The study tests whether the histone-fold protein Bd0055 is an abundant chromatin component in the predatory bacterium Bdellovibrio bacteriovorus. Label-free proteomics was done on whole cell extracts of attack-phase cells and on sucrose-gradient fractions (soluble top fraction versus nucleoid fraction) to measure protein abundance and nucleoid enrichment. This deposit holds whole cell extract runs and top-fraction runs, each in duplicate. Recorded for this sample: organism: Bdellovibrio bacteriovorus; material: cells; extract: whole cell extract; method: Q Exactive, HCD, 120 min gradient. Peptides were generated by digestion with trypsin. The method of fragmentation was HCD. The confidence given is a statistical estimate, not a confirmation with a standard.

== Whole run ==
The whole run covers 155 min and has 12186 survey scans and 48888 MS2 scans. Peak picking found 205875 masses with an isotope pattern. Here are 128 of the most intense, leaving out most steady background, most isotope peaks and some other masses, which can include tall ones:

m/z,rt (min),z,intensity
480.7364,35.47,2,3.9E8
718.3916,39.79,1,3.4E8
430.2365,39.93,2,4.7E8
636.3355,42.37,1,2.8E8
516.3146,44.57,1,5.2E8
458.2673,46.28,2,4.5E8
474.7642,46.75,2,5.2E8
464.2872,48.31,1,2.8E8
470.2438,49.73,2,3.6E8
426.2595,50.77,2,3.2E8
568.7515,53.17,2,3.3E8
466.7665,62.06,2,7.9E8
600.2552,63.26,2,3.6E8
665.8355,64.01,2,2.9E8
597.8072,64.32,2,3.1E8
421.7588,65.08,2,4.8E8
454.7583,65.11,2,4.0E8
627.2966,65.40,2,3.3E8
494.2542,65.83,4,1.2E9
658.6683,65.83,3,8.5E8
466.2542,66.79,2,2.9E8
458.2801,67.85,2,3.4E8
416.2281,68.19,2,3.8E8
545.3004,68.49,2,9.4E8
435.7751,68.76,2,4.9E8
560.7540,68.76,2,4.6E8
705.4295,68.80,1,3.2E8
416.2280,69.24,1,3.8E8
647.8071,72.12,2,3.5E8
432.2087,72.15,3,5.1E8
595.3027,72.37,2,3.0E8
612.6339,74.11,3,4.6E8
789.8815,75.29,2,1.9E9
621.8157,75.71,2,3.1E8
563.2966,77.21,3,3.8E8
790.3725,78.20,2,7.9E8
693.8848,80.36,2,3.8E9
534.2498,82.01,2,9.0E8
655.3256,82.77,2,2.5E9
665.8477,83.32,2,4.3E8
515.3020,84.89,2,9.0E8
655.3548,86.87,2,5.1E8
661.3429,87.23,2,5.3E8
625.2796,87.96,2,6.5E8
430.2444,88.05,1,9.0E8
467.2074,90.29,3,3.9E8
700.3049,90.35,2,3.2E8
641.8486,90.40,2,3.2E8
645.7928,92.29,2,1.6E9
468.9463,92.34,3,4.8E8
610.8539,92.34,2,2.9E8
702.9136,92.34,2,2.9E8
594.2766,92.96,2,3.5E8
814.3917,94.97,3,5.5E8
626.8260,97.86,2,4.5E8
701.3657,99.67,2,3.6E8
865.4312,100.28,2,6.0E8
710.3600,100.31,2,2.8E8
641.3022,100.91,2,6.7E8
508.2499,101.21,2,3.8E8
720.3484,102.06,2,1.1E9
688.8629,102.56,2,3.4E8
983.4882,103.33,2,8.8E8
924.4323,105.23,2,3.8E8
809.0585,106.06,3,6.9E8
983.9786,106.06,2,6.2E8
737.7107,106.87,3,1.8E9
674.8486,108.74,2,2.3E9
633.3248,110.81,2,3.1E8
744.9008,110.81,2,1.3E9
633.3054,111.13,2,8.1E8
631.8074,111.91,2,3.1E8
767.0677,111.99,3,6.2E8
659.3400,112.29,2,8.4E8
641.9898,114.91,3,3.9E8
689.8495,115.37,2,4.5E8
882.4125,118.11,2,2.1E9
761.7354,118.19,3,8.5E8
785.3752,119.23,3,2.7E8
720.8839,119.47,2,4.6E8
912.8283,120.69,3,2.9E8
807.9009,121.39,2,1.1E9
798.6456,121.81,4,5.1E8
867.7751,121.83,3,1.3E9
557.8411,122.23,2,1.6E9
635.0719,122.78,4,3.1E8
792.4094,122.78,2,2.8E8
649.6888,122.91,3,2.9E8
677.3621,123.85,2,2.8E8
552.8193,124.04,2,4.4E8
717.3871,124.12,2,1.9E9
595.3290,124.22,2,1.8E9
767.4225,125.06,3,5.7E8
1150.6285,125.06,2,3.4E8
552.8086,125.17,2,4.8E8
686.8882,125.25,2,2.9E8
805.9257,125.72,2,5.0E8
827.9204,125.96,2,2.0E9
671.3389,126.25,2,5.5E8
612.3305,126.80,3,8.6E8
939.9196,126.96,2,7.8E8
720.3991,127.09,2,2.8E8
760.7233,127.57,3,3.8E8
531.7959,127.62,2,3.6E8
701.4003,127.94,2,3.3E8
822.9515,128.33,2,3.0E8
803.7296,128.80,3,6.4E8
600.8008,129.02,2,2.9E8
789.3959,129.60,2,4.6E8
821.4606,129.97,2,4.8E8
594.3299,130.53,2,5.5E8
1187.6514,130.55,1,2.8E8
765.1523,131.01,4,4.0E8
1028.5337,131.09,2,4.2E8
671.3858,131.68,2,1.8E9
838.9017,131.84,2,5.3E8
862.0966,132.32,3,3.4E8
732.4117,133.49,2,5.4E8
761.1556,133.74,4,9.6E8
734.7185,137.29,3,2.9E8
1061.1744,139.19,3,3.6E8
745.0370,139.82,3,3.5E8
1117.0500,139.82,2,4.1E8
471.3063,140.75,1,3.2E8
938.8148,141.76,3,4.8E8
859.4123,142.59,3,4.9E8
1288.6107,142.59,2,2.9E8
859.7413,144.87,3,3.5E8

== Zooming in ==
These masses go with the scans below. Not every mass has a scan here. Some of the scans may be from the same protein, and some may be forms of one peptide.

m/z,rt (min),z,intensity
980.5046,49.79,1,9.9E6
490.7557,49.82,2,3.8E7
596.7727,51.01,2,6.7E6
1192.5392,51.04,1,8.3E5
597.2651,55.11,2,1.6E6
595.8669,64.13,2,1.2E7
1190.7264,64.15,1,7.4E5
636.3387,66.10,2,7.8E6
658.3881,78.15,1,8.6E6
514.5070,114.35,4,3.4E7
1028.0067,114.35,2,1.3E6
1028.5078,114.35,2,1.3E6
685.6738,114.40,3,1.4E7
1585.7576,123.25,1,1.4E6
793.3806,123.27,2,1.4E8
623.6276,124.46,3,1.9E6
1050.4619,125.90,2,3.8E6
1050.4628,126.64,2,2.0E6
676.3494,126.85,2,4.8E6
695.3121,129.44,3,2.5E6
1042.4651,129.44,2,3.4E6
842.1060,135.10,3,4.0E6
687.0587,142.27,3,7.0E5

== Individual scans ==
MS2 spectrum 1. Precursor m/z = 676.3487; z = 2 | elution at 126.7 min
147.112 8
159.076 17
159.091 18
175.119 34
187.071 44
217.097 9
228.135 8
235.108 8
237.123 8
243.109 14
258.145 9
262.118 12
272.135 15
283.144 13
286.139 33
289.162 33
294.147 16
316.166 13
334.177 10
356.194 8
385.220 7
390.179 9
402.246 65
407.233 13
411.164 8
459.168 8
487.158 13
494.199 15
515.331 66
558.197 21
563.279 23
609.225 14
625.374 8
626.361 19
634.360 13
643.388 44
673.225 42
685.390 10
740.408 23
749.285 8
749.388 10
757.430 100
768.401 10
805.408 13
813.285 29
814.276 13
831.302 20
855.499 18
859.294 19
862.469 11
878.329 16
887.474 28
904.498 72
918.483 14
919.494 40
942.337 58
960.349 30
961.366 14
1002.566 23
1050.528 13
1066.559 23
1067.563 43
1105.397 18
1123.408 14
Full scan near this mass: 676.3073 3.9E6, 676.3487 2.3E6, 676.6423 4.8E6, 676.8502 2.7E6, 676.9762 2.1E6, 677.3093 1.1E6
Labelled peaks:
* 147.112 = y1 +K
* 294.147 = y2 +M[Oxidation]
* 407.233 = y3 +L
* 634.360 = y5 +VQ
* 749.388 = y6 +D
* 862.469 = y7 +L
* 919.494 = y8 +G
* 1066.559 = y9 +F
* 187.071 = b2 +DA
* 286.139 = b3 +V
* 685.390 = y6-64
* 1002.566 = y9-64
* 159.076 = a2
* 258.145 = a3
Best match: DAVFGLDVQLM[Oxidation]K
Conf.: near certain, 99%
Further peaks fit a co-eluting peptide: DM[Oxidation]SHADWTYFNQLLNR (3+), giving y1 175.119, y2 289.162, y3 402.246, b4 487.158, y4 515.331, b5 558.197, y5 643.388, b6 673.225, y6 757.430, y7 904.498, b8 960.349, y8 1067.563, b9 1123.408

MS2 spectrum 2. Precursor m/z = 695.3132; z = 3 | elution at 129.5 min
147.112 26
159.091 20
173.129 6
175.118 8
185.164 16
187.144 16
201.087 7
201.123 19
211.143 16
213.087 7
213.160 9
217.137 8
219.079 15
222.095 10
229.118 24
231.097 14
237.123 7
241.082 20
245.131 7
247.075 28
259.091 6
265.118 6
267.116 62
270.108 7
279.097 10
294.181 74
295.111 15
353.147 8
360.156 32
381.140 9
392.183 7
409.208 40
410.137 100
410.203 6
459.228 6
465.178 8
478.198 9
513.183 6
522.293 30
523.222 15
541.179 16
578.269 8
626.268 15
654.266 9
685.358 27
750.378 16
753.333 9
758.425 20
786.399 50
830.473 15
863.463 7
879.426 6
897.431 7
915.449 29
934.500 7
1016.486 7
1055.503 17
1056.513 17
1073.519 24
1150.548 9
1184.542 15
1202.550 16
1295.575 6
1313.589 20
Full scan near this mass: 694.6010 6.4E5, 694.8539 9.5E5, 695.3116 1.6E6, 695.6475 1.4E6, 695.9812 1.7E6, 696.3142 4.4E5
Labelled peaks:
* 147.112 = y1 +K
* 294.181 = y2 +F
* 409.208 = y3 +D
* 522.293 = y4 +L
* 685.358 = y5 +Y
* 786.399 = y6 +T
* 915.449 = y7 +E
* 1016.486 = y8 +T
* 1073.519 = y9 +G
* 1202.550 = y10 +E
* 295.111 = b2 +MY
* 410.137 = b3 +D
* 541.179 = b4 +M
* 654.266 = b5 +I
* 753.333 = b6 +V
* 392.183 = y3-17
* 897.431 = y7-18
* 1055.503 = y9-18
* 1184.542 = y10-18
* 1313.589 = y11-18
* 267.116 = a2
* 513.183 = a4
* 626.268 = a5
* 185.164 = IV-28 internal
* 201.123 = VE-28 internal
* 213.087 = TE-18 internal
* 213.160 = IV internal
* 217.137 = MI-28 internal
* 219.079 = DM-28 internal
* 229.118 = VE internal
* 231.097 = TE internal
* 237.123 = TY-28 internal
* 241.082 = EE-18 internal
* 245.131 = MI internal
* 247.075 = DM internal
* 259.091 = EE internal
* 265.118 = TY internal
* 279.097 = YD internal
* 360.156 = DMI internal
* 459.228 = DMIV internal
* 523.222 = YDMI internal
* 1056.513 = y9-18 13C
Best match: MYDMIVEEGTETYLDFK
Conf.: toss-up, 50%
Not ruled out: MYDMIVEEGTETYIDFK (toss-up, 50%)
Mass alone cannot separate the I and L versions.

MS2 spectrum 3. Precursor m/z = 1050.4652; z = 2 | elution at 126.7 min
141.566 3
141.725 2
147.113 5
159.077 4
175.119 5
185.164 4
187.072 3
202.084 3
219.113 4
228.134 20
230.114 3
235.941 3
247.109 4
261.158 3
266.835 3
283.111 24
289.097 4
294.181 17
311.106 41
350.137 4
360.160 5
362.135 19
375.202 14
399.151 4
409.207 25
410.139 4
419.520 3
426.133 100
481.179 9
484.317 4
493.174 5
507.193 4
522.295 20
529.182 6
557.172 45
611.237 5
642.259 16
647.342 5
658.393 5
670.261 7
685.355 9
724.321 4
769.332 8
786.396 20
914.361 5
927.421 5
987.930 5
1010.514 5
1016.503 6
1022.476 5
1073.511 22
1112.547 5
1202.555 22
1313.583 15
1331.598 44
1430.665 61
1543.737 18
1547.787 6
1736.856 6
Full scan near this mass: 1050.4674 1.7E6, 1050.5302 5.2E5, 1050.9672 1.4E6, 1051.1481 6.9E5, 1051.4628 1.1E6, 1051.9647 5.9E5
Labelled peaks:
* 147.113 = y1 +K
* 294.181 = y2 +F
* 409.207 = y3 +D
* 522.295 = y4 +L
* 685.355 = y5 +Y
* 786.396 = y6 +T
* 1016.503 = y8 +TE
* 1073.511 = y9 +G
* 1202.555 = y10 +E
* 1331.598 = y11 +E
* 1430.665 = y12 +V
* 1543.737 = y13 +I
* 311.106 = b2 +M[Oxidation]Y
* 426.133 = b3 +D
* 557.172 = b4 +M
* 670.261 = b5 +I
* 769.332 = b6 +V
* 1313.583 = y11-18
* 247.109 = b2-64
* 362.135 = b3-64
* 493.174 = b4-64
* 283.111 = a2
* 529.182 = a4
* 642.259 = a5
* 159.077 = GT internal
* 187.072 = EG internal
* 360.160 = DMI internal
* 410.139 = YDM internal
Best match: M[Oxidation]YDMIVEEGTETYLDFK
Conf.: toss-up, 50%
Not ruled out: M[Oxidation]YDMIVEEGTETYIDFK (toss-up, 50%)
Mass alone cannot separate the I and L versions.

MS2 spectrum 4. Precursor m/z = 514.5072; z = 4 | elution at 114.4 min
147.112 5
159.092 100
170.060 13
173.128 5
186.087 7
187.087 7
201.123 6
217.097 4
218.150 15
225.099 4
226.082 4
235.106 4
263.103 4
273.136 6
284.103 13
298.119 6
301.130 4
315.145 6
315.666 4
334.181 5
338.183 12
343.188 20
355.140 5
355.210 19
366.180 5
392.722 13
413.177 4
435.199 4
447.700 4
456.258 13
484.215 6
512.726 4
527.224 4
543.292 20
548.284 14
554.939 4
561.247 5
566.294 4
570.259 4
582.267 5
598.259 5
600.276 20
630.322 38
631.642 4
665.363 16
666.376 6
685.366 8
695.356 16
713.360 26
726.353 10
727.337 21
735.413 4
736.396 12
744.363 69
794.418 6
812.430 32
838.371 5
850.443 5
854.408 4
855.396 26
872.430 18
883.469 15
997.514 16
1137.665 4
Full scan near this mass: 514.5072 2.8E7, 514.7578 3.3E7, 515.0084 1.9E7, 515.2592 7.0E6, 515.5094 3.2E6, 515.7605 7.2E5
Labelled peaks:
* 147.112 = y1 +K
* 218.150 = y2 +A
* 355.210 = y3 +H
* 456.258 = y4 +T
* 543.292 = y5 +S
* 630.322 = y6 +S
* 315.666 = y6^2
* 744.363 = y7 +N
* 872.430 = y8 +Q
* 263.103 = b2 +FD
* 600.276 = b5 +LHS
* 713.360 = b6 +L
* 812.430 = b7 +V
* 883.469 = b8 +A
* 997.514 = b9 +N
* 201.123 = y2-17
* 338.183 = y3-17
* 726.353 = y7-18
* 727.337 = y7-17
* 854.408 = y8-18
* 855.396 = y8-17
* 582.267 = b5-18
* 695.356 = b6-18
* 794.418 = b7-18
* 235.106 = a2
* 685.366 = a6
* 186.087 = AN internal
* 225.099 = HS internal
* 273.136 = NW-28 internal
* 301.130 = NW internal
* 315.145 = WQ internal
* 366.180 = DLH internal
* 413.177 = SSTH internal
* 159.092 = W immonium
Best match: FDLHSLVANWQNSSTHAK
Conf.: near certain, 99%

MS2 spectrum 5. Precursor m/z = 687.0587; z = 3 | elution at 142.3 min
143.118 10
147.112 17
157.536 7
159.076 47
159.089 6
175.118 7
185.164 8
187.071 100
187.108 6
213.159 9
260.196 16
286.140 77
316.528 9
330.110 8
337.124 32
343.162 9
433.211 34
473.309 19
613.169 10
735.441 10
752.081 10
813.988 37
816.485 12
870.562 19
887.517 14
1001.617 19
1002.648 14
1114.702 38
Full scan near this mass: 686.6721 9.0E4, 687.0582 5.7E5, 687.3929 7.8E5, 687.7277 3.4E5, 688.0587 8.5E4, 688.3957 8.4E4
Against scan 1, this peptide measures about 707.47 Da heavier. The peaks in common include that scan's b2, b3 and y1. Moved by the same mass: scan 1's y2 to 1001.617 (y8 here), y3 to 1114.702 (y9 here).
Labelled peaks:
* 147.112 = y1 +K
* 260.196 = y2 +L
* 473.309 = y4 +NV
* 870.562 = y7 +K[Carbamidomethyl]LV
* 1001.617 = y8 +M
* 1114.702 = y9 +L
* 813.988 = y14^2
* 887.517 = y15^2 +F
* 187.071 = b2 +DA
* 286.140 = b3 +V
* 433.211 = b4 +F
* 159.076 = a2
* 185.164 = LV-28 internal
* 213.159 = LV internal
* 343.162 = DVQ internal
Best match: DAVFGLDVQLMK[Carbamidomethyl]LVNVLK
Conf.: likely, 70%

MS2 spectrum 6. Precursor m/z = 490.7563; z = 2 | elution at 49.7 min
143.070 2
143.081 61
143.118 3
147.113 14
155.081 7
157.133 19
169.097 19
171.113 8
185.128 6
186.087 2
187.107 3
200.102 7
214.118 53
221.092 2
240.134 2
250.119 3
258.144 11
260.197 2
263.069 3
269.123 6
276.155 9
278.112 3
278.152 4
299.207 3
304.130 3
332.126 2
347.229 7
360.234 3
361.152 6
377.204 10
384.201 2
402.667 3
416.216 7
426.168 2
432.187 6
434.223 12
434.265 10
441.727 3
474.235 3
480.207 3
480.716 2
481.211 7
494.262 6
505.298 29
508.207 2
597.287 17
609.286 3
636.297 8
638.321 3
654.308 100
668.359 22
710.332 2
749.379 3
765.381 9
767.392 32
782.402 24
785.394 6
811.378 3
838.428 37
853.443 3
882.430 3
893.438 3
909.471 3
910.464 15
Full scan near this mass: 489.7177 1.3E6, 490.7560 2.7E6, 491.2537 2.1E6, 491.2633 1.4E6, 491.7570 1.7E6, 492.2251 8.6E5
Labelled peaks:
* 147.113 = y1 +K
* 276.155 = y2 +E
* 377.204 = y3 +T
* 434.223 = y4 +G
* 597.287 = y5 +Y
* 654.308 = y6 +G
* 767.392 = y7 +L
* 384.201 = y7^2
* 838.428 = y8 +A
* 909.471 = y9 +A
* 143.081 = b2 +AA
* 214.118 = b3 +A
* 258.144 = y2-18
* 416.216 = y4-18
* 636.297 = y6-18
* 749.379 = y7-18
* 143.118 = LG-28 internal
* 157.133 = AL-28 internal
* 171.113 = LG internal
* 185.128 = AL internal
* 221.092 = GY internal
* 278.112 = GYG internal
Best match: AAALGYGTEK
Conf.: near certain, 99%

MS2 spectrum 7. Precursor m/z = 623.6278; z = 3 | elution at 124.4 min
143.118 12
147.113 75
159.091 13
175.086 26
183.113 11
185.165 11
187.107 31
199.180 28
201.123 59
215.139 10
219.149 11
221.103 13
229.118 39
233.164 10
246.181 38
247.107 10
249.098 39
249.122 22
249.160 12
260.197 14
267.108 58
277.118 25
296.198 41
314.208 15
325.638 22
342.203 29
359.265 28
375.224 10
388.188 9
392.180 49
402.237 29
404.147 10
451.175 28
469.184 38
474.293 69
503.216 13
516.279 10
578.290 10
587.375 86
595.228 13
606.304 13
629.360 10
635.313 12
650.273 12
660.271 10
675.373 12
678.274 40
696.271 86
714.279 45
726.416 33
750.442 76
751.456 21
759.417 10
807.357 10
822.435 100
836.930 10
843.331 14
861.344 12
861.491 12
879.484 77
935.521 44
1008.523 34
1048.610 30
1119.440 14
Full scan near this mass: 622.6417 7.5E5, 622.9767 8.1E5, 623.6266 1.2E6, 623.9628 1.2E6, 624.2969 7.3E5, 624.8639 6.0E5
Labelled peaks:
* 147.113 = y1 +K
* 246.181 = y2 +V
* 359.265 = y3 +L
* 474.293 = y4 +D
* 587.375 = y5 +L
* 750.442 = y6 +Y
* 879.484 = y7 +E
* 1008.523 = y8 +E
* 578.290 = y9^2 +F
* 267.108 = b2 +EH
* 469.184 = b3 +W[Oxidation]
* 714.279 = b6 +SGT
* 861.344 = b7 +F
* 1119.440 = b9 +EE
* 249.098 = b2-18
* 451.175 = b3-18
* 595.228 = b5-18
* 696.271 = b6-18
* 843.331 = b7-18
* 201.123 = LD-28 internal
* 229.118 = LD internal
* 249.122 = TF internal
* 277.118 = FE internal
* 342.203 = LDL internal
* 392.180 = YLD internal
* 159.091 = W immonium
Best match: EHW[Oxidation]SGTFEEYLDLVK
Conf.: likely, 75%

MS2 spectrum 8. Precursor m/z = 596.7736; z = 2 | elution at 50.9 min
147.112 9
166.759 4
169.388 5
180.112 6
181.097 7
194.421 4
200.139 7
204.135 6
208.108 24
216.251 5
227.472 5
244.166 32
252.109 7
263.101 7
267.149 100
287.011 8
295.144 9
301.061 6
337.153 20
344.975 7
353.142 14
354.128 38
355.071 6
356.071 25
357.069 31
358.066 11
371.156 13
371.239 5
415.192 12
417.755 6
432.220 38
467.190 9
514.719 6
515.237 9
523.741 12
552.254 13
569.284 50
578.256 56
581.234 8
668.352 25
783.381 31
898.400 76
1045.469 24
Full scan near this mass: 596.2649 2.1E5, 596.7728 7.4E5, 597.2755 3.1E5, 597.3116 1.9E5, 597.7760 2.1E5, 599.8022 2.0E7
Labelled peaks:
* 147.112 = y1 +K
* 204.135 = y2 +G
* 432.220 = y4 +NN
* 569.284 = y5 +H
* 668.352 = y6 +V
* 783.381 = y7 +D
* 898.400 = y8 +D
* 1045.469 = y9 +F
* 295.144 = b2 +FF
* 415.192 = y4-17
* 552.254 = y5-17
* 514.719 = b9-18^2
* 267.149 = a2
* 252.109 = HN internal
* 263.101 = FD internal
* 467.190 = DDVH internal
Best match: FFDDVHNNGK
Conf.: near certain, 99%

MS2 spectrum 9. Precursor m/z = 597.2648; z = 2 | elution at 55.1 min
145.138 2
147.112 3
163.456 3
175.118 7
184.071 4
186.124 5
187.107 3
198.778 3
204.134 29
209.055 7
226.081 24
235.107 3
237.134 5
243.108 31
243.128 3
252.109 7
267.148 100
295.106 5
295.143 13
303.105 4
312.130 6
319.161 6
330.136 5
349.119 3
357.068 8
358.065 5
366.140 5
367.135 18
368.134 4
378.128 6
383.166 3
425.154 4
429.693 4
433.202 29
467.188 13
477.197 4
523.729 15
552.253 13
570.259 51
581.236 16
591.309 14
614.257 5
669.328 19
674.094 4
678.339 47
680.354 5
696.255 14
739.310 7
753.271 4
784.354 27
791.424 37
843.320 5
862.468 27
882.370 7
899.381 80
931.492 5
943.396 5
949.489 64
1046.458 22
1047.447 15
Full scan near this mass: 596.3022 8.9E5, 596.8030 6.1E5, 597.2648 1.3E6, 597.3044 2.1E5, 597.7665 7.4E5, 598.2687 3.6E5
Against scan 8, the neutral mass is about 0.98 Da heavier. Recurring here: scan 8's b2, y1 and y2. Moved by the same mass: scan 8's y4 to 433.202, y5 to 570.259, y6 to 669.328, y7 to 784.354, y8 to 899.381.
Labelled peaks:
* 147.112 = y1 +K
* 204.134 = y2 +G
* 319.161 = y3 +N[Deamidated]
* 433.202 = y4 +N
* 570.259 = y5 +H
* 669.328 = y6 +V
* 784.354 = y7 +D
* 899.381 = y8 +D
* 1046.458 = y9 +F
* 523.729 = y9^2
* 295.143 = b2 +FF
* 186.124 = y2-18
* 187.107 = y2-17
* 267.148 = a2
* 237.134 = VH internal
* 252.109 = HN internal
* 367.135 = HNN[Deamidated] internal
* 378.128 = FDD internal
* 467.188 = DDVH internal
* 477.197 = FDDV internal
Best match: FFDDVHNN[Deamidated]GK
Conf.: near certain, 98%

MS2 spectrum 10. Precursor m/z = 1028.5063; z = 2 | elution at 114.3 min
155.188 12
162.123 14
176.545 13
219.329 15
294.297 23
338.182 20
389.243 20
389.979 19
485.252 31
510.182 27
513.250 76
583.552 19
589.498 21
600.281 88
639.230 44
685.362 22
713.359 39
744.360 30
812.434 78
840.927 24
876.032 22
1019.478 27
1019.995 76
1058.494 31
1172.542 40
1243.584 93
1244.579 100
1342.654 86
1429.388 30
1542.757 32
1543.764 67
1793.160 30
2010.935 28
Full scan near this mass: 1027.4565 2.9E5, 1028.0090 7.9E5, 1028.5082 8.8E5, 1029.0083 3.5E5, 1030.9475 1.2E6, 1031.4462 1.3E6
Labelled peaks:
* 744.360 = y7
* 1058.494 = y9 +WQ
* 1172.542 = y10 +N
* 1243.584 = y11 +A
* 1342.654 = y12 +V
* 1542.757 = y14 +SL
* 513.250 = b4
* 600.281 = b5 +S
* 713.359 = b6 +L
* 812.434 = b7 +V
* 338.182 = y3-17
* 485.252 = a4
* 685.362 = a6
* 1019.478 = p-17^2
* 1244.579 = y11 13C
* 1543.764 = y14 13C
Best match: FDLHSLVANWQNSSTHAK with an M+1 precursor
Conf.: very likely, 90%

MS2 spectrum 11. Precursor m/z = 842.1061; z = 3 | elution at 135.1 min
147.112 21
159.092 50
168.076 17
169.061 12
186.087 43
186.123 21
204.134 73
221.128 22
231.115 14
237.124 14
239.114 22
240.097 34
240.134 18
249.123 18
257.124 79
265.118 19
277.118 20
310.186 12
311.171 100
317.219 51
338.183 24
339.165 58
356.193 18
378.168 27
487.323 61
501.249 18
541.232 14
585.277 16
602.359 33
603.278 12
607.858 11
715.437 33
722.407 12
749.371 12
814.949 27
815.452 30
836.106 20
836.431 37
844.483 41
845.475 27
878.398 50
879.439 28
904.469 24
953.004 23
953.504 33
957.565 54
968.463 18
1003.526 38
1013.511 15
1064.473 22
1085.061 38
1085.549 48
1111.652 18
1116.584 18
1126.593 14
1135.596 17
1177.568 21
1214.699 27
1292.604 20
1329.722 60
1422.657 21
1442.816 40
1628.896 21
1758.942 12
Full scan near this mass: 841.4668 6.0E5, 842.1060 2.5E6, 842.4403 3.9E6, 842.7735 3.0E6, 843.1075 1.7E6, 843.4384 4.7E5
Labelled peaks:
* 147.112 = y1 +K
* 204.134 = y2 +G
* 317.219 = y3 +L
* 487.323 = y5 +GL
* 602.359 = y6 +D
* 715.437 = y7 +L
* 844.483 = y8 +E
* 957.565 = y9 +L
* 1214.699 = y11 +EK
* 607.858 = y11^2
* 1329.722 = y12 +D
* 1442.816 = y13 +I
* 1628.896 = y14 +W
* 814.949 = y14^2
* 953.004 = y16^2 +FE
* 1003.526 = y17^2 +T
* 1085.061 = y18^2 +Y
* 186.087 = b2 +QG
* 257.124 = b3 +A
* 356.193 = b4 +V
* 186.123 = y2-18
* 168.076 = b2-18
* 169.061 = b2-17
* 239.114 = b3-18
* 240.097 = b3-17
* 338.183 = b4-18
* 339.165 = b4-17
* 501.249 = b5-18
* 603.278 = b6-17
* 749.371 = b7-18
* 878.398 = b8-18
* 1064.473 = b9-18
* 1177.568 = b10-18
* 1292.604 = b11-18
* 836.106 = p-18^3
* 836.431 = p-17^3
* 221.128 = TF-28 internal
* 231.115 = TF-18 internal
* 237.124 = YT-28 internal
* 249.123 = TF internal
* 265.118 = YT internal
* 277.118 = FE internal
* 378.168 = TFE internal
* 541.232 = YTFE internal
* 159.092 = W immonium
* 815.452 = y14^2 13C
* 953.504 = y16^2 13C
Best match: QGAVYTFEWIDEKLELDGLLGK
Conf.: near certain, 99%

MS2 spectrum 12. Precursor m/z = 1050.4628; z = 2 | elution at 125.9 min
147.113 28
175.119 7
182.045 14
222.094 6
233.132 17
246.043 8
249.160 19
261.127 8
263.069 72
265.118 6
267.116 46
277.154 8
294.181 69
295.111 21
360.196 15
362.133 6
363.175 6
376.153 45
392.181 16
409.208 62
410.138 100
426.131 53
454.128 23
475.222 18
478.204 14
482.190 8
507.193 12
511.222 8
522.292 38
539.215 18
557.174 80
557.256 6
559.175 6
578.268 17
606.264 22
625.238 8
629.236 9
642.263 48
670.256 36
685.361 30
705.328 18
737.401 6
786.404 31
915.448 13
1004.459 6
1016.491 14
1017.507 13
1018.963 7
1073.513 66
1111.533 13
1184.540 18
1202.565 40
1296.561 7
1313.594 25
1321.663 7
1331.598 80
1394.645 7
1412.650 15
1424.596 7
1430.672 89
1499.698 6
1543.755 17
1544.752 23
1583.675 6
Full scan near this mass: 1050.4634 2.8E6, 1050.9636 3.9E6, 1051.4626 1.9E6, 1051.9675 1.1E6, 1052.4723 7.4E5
Labelled peaks:
* 147.113 = y1 +K
* 294.181 = y2 +F
* 409.208 = y3 +D
* 522.292 = y4 +L
* 685.361 = y5 +Y
* 786.404 = y6 +T
* 915.448 = y7 +E
* 1016.491 = y8 +T
* 1073.513 = y9 +G
* 1202.565 = y10 +E
* 1331.598 = y11 +E
* 1430.672 = y12 +V
* 1543.755 = y13 +I
* 295.111 = b2 +MY
* 410.138 = b3 +D
* 557.174 = b4 +M[Oxidation]
* 670.256 = b5 +I
* 277.154 = y2-17
* 392.181 = y3-17
* 1184.540 = y10-18
* 1313.594 = y11-18
* 1412.650 = y12-18
* 705.328 = b6-64
* 267.116 = a2
* 642.263 = a5
* 233.132 = M[Oxidation]I-28 internal
* 261.127 = M[Oxidation]I internal
* 263.069 = DM[Oxidation] internal
* 265.118 = TY internal
* 360.196 = M[Oxidation]IV internal
* 376.153 = DM[Oxidation]I internal
* 426.131 = YDM[Oxidation] internal
* 475.222 = DM[Oxidation]IV internal
* 539.215 = YDM[Oxidation]I internal
* 1544.752 = y13 13C
Best match: MYDM[Oxidation]IVEEGTETYLDFK
Conf.: toss-up, 50%
Not ruled out: MYDM[Oxidation]IVEEGTETYIDFK (toss-up, 50%)
Mass alone cannot separate the I and L versions.

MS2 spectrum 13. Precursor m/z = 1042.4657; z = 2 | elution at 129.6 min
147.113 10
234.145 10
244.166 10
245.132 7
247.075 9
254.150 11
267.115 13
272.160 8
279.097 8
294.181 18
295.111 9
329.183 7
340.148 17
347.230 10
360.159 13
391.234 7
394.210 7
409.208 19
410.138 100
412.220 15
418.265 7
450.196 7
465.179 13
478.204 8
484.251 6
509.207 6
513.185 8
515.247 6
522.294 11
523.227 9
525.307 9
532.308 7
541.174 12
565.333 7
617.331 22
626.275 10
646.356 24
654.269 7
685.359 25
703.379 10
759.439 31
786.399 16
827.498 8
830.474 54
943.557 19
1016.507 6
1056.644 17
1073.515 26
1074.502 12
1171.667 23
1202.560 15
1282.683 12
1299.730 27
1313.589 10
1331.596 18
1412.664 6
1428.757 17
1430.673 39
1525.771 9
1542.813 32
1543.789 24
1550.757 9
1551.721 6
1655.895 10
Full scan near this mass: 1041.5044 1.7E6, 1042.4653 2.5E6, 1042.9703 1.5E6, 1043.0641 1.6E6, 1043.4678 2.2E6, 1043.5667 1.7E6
Labelled peaks:
* 147.113 = y1 +K
* 294.181 = y2 +F
* 409.208 = y3 +D
* 522.294 = y4 +L
* 685.359 = y5 +Y
* 786.399 = y6 +T
* 1016.507 = y8 +TE
* 1073.515 = y9 +G
* 1202.560 = y10 +E
* 1331.596 = y11 +E
* 1430.673 = y12 +V
* 295.111 = b2 +MY
* 410.138 = b3 +D
* 541.174 = b4 +M
* 654.269 = b5 +I
* 1313.589 = y11-18
* 1412.664 = y12-18
* 267.115 = a2
* 513.185 = a4
* 360.159 = DMI internal
Best match: MYDMIVEEGTETYLDFK
Conf.: toss-up, 50%
Not ruled out: MYDMIVEEGTETYIDFK (toss-up, 50%)
Mass alone cannot separate the I and L versions.

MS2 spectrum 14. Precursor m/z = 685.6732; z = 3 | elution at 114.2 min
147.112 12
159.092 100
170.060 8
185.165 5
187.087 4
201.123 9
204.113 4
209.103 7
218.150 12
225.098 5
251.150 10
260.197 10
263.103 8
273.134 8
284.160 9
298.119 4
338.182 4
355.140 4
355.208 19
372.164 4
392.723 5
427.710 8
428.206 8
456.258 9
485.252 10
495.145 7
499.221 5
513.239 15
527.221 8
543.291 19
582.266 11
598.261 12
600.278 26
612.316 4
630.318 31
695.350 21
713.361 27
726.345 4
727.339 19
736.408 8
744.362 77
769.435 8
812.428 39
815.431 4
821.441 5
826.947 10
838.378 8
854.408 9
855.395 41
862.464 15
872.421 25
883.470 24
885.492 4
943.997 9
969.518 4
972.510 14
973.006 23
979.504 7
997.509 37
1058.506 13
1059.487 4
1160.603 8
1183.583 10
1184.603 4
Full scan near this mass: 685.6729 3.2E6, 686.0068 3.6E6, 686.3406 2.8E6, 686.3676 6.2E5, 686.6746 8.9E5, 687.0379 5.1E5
The same neutral mass as scan 4, in a different charge state and at about the same time. Shared peaks include scan 4's y1, y2, y3, y4, y5, y6, y7 and y8.
Labelled peaks:
* 147.112 = y1 +K
* 218.150 = y2 +A
* 355.208 = y3 +H
* 456.258 = y4 +T
* 543.291 = y5 +S
* 630.318 = y6 +S
* 744.362 = y7 +N
* 872.421 = y8 +Q
* 1058.506 = y9 +W
* 263.103 = b2 +FD
* 513.239 = b4 +LH
* 600.278 = b5 +S
* 713.361 = b6 +L
* 812.428 = b7 +V
* 883.470 = b8 +A
* 997.509 = b9 +N
* 1183.583 = b10 +W
* 201.123 = y2-17
* 338.182 = y3-17
* 612.316 = y6-18
* 726.345 = y7-18
* 727.339 = y7-17
* 854.408 = y8-18
* 855.395 = y8-17
* 427.710 = y8-18^2
* 428.206 = y8-17^2
* 582.266 = b5-18
* 695.350 = b6-18
* 979.504 = b9-18
* 485.252 = a4
* 969.518 = a9
* 209.103 = HA internal
* 225.098 = HS internal
* 251.150 = LH internal
* 372.164 = ANW internal
* 159.092 = W immonium
Best match: FDLHSLVANWQNSSTHAK
Conf.: near certain, 99%

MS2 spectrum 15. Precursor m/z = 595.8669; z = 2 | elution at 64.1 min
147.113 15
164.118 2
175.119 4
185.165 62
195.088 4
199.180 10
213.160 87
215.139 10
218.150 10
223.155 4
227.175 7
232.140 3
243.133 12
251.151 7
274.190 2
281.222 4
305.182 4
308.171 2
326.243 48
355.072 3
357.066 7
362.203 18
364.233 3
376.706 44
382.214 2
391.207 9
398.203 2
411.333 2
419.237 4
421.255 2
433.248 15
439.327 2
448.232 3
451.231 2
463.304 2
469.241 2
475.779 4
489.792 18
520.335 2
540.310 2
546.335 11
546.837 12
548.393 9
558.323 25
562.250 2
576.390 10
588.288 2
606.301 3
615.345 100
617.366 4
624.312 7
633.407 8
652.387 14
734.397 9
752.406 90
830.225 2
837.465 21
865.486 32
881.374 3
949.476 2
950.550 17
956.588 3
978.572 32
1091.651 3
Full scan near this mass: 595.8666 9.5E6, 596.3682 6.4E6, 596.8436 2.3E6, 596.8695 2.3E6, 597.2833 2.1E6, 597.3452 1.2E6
Labelled peaks:
* 147.113 = y1 +K
* 218.150 = y2 +A
* 305.182 = y3 +S
* 362.203 = y4 +G
* 558.323 = y6 +PV
* 615.345 = y7 +G
* 752.406 = y8 +H
* 376.706 = y8^2
* 865.486 = y9 +L
* 433.248 = y9^2
* 978.572 = y10 +L
* 489.792 = y10^2
* 1091.651 = y11 +I
* 546.335 = y11^2
* 213.160 = b2 +VI
* 326.243 = b3 +L
* 439.327 = b4 +L
* 576.390 = b5 +H
* 633.407 = b6 +G
* 540.310 = y6-18
* 734.397 = y8-18
* 185.165 = a2
* 411.333 = a4
* 548.393 = a5
* 195.088 = HG internal
* 199.180 = IL-28 internal
* 223.155 = LH-28 internal
* 227.175 = IL internal
* 251.151 = LH internal
* 308.171 = LHG internal
* 364.233 = LLH internal
* 391.207 = HGPV internal
* 421.255 = LLHG internal
* 546.837 = y11^2 13C
Best match: VILLHGPVGSAK
Conf.: near certain, 99%

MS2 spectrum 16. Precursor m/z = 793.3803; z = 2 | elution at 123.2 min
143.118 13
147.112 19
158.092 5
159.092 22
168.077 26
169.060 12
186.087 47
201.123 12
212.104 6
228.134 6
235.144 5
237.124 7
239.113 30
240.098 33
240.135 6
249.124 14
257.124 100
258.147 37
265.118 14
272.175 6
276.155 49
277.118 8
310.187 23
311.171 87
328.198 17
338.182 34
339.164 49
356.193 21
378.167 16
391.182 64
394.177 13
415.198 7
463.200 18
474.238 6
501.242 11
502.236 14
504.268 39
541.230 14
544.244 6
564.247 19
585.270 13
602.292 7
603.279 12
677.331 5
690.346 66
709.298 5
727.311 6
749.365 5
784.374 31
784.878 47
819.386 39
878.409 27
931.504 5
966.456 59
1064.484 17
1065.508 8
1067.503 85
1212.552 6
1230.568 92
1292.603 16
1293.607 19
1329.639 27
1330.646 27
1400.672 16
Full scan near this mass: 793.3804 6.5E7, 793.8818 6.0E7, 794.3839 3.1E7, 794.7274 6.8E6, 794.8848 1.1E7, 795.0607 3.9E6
Against scan 11, the neutral mass is about 938.55 Da lighter. Recurring here: that scan's b2, b3, b4 and y1. Shifted by that mass: that scan's y11 to 276.155 (y2 here), y13 to 504.268 (y4 here), y14 to 690.346 (y5 here).
Labelled peaks:
* 147.112 = y1 +K
* 276.155 = y2 +E
* 391.182 = y3 +D
* 504.268 = y4 +I
* 690.346 = y5 +W
* 819.386 = y6 +E
* 966.456 = y7 +F
* 1067.503 = y8 +T
* 1230.568 = y9 +Y
* 1329.639 = y10 +V
* 1400.672 = y11 +A
* 186.087 = b2 +QG
* 257.124 = b3 +A
* 356.193 = b4 +V
* 258.147 = y2-18
* 1212.552 = y9-18
* 168.077 = b2-18
* 169.060 = b2-17
* 239.113 = b3-18
* 240.098 = b3-17
* 338.182 = b4-18
* 339.164 = b4-17
* 501.242 = b5-18
* 602.292 = b6-18
* 603.279 = b6-17
* 749.365 = b7-18
* 878.409 = b8-18
* 1064.484 = b9-18
* 1292.603 = b11-18
* 158.092 = a2
* 328.198 = a4
* 784.374 = p-18^2
* 228.134 = GAV internal
* 237.124 = YT-28 internal
* 249.124 = TF internal
* 265.118 = YT internal
* 277.118 = FE internal
* 378.167 = TFE internal
* 415.198 = WID internal
* 463.200 = FEW internal
* 541.230 = YTFE internal
* 564.247 = TFEW internal
* 159.092 = W immonium
* 784.878 = p-18^2 13C
* 1293.607 = b11-18 13C
* 1330.646 = y10 13C
Best match: QGAVYTFEWIDEK
Conf.: near certain, 99%

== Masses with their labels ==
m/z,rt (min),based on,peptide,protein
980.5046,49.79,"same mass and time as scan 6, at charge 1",AAALGYGTEK,prkA
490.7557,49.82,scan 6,AAALGYGTEK,prkA
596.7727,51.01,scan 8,FFDDVHNNGK,prkA
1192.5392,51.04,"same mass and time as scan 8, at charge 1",FFDDVHNNGK,prkA
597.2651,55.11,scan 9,FFDDVHNN[Deamidated]GK,prkA
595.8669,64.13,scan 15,VILLHGPVGSAK,prkA
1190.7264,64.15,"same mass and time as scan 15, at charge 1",VILLHGPVGSAK,prkA
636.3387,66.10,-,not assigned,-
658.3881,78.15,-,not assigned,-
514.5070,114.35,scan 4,FDLHSLVANWQNSSTHAK,prkA
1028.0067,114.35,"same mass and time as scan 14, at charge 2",FDLHSLVANWQNSSTHAK,prkA
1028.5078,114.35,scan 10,FDLHSLVANWQNSSTHAK with an M+1 precursor,prkA
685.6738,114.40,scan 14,FDLHSLVANWQNSSTHAK,prkA
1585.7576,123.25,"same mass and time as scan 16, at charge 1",QGAVYTFEWIDEK,prkA
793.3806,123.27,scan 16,QGAVYTFEWIDEK,prkA
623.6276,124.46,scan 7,EHW[Oxidation]SGTFEEYLDLVK (uncertain),"prkA, if the peptide is right"
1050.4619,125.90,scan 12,MYDM[Oxidation]IVEEGTETYLDFK (I or L uncertain),prkA
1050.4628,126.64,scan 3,M[Oxidation]YDMIVEEGTETYLDFK (I or L uncertain),prkA
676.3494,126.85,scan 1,DAVFGLDVQLM[Oxidation]K,prkA
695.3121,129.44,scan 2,MYDMIVEEGTETYLDFK (I or L uncertain),prkA
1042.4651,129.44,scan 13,MYDMIVEEGTETYLDFK (I or L uncertain),prkA
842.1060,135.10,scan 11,QGAVYTFEWIDEKLELDGLLGK,prkA
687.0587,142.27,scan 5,DAVFGLDVQLMK[Carbamidomethyl]LVNVLK (uncertain),"prkA, if the peptide is right"

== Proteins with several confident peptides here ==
- Scans 1, 2, 3, 4, 6, 8, 9, 10, 11, 12, 13, 14, 15 and 16: 8 peptides of Serine protein kinase (prkA, Q6MR70). These scans cover residues 5-22, 50-66, 74-95, 102-111, 113-124 and 143-164 of its 691 residues. Scans 5 and 7 may belong here too.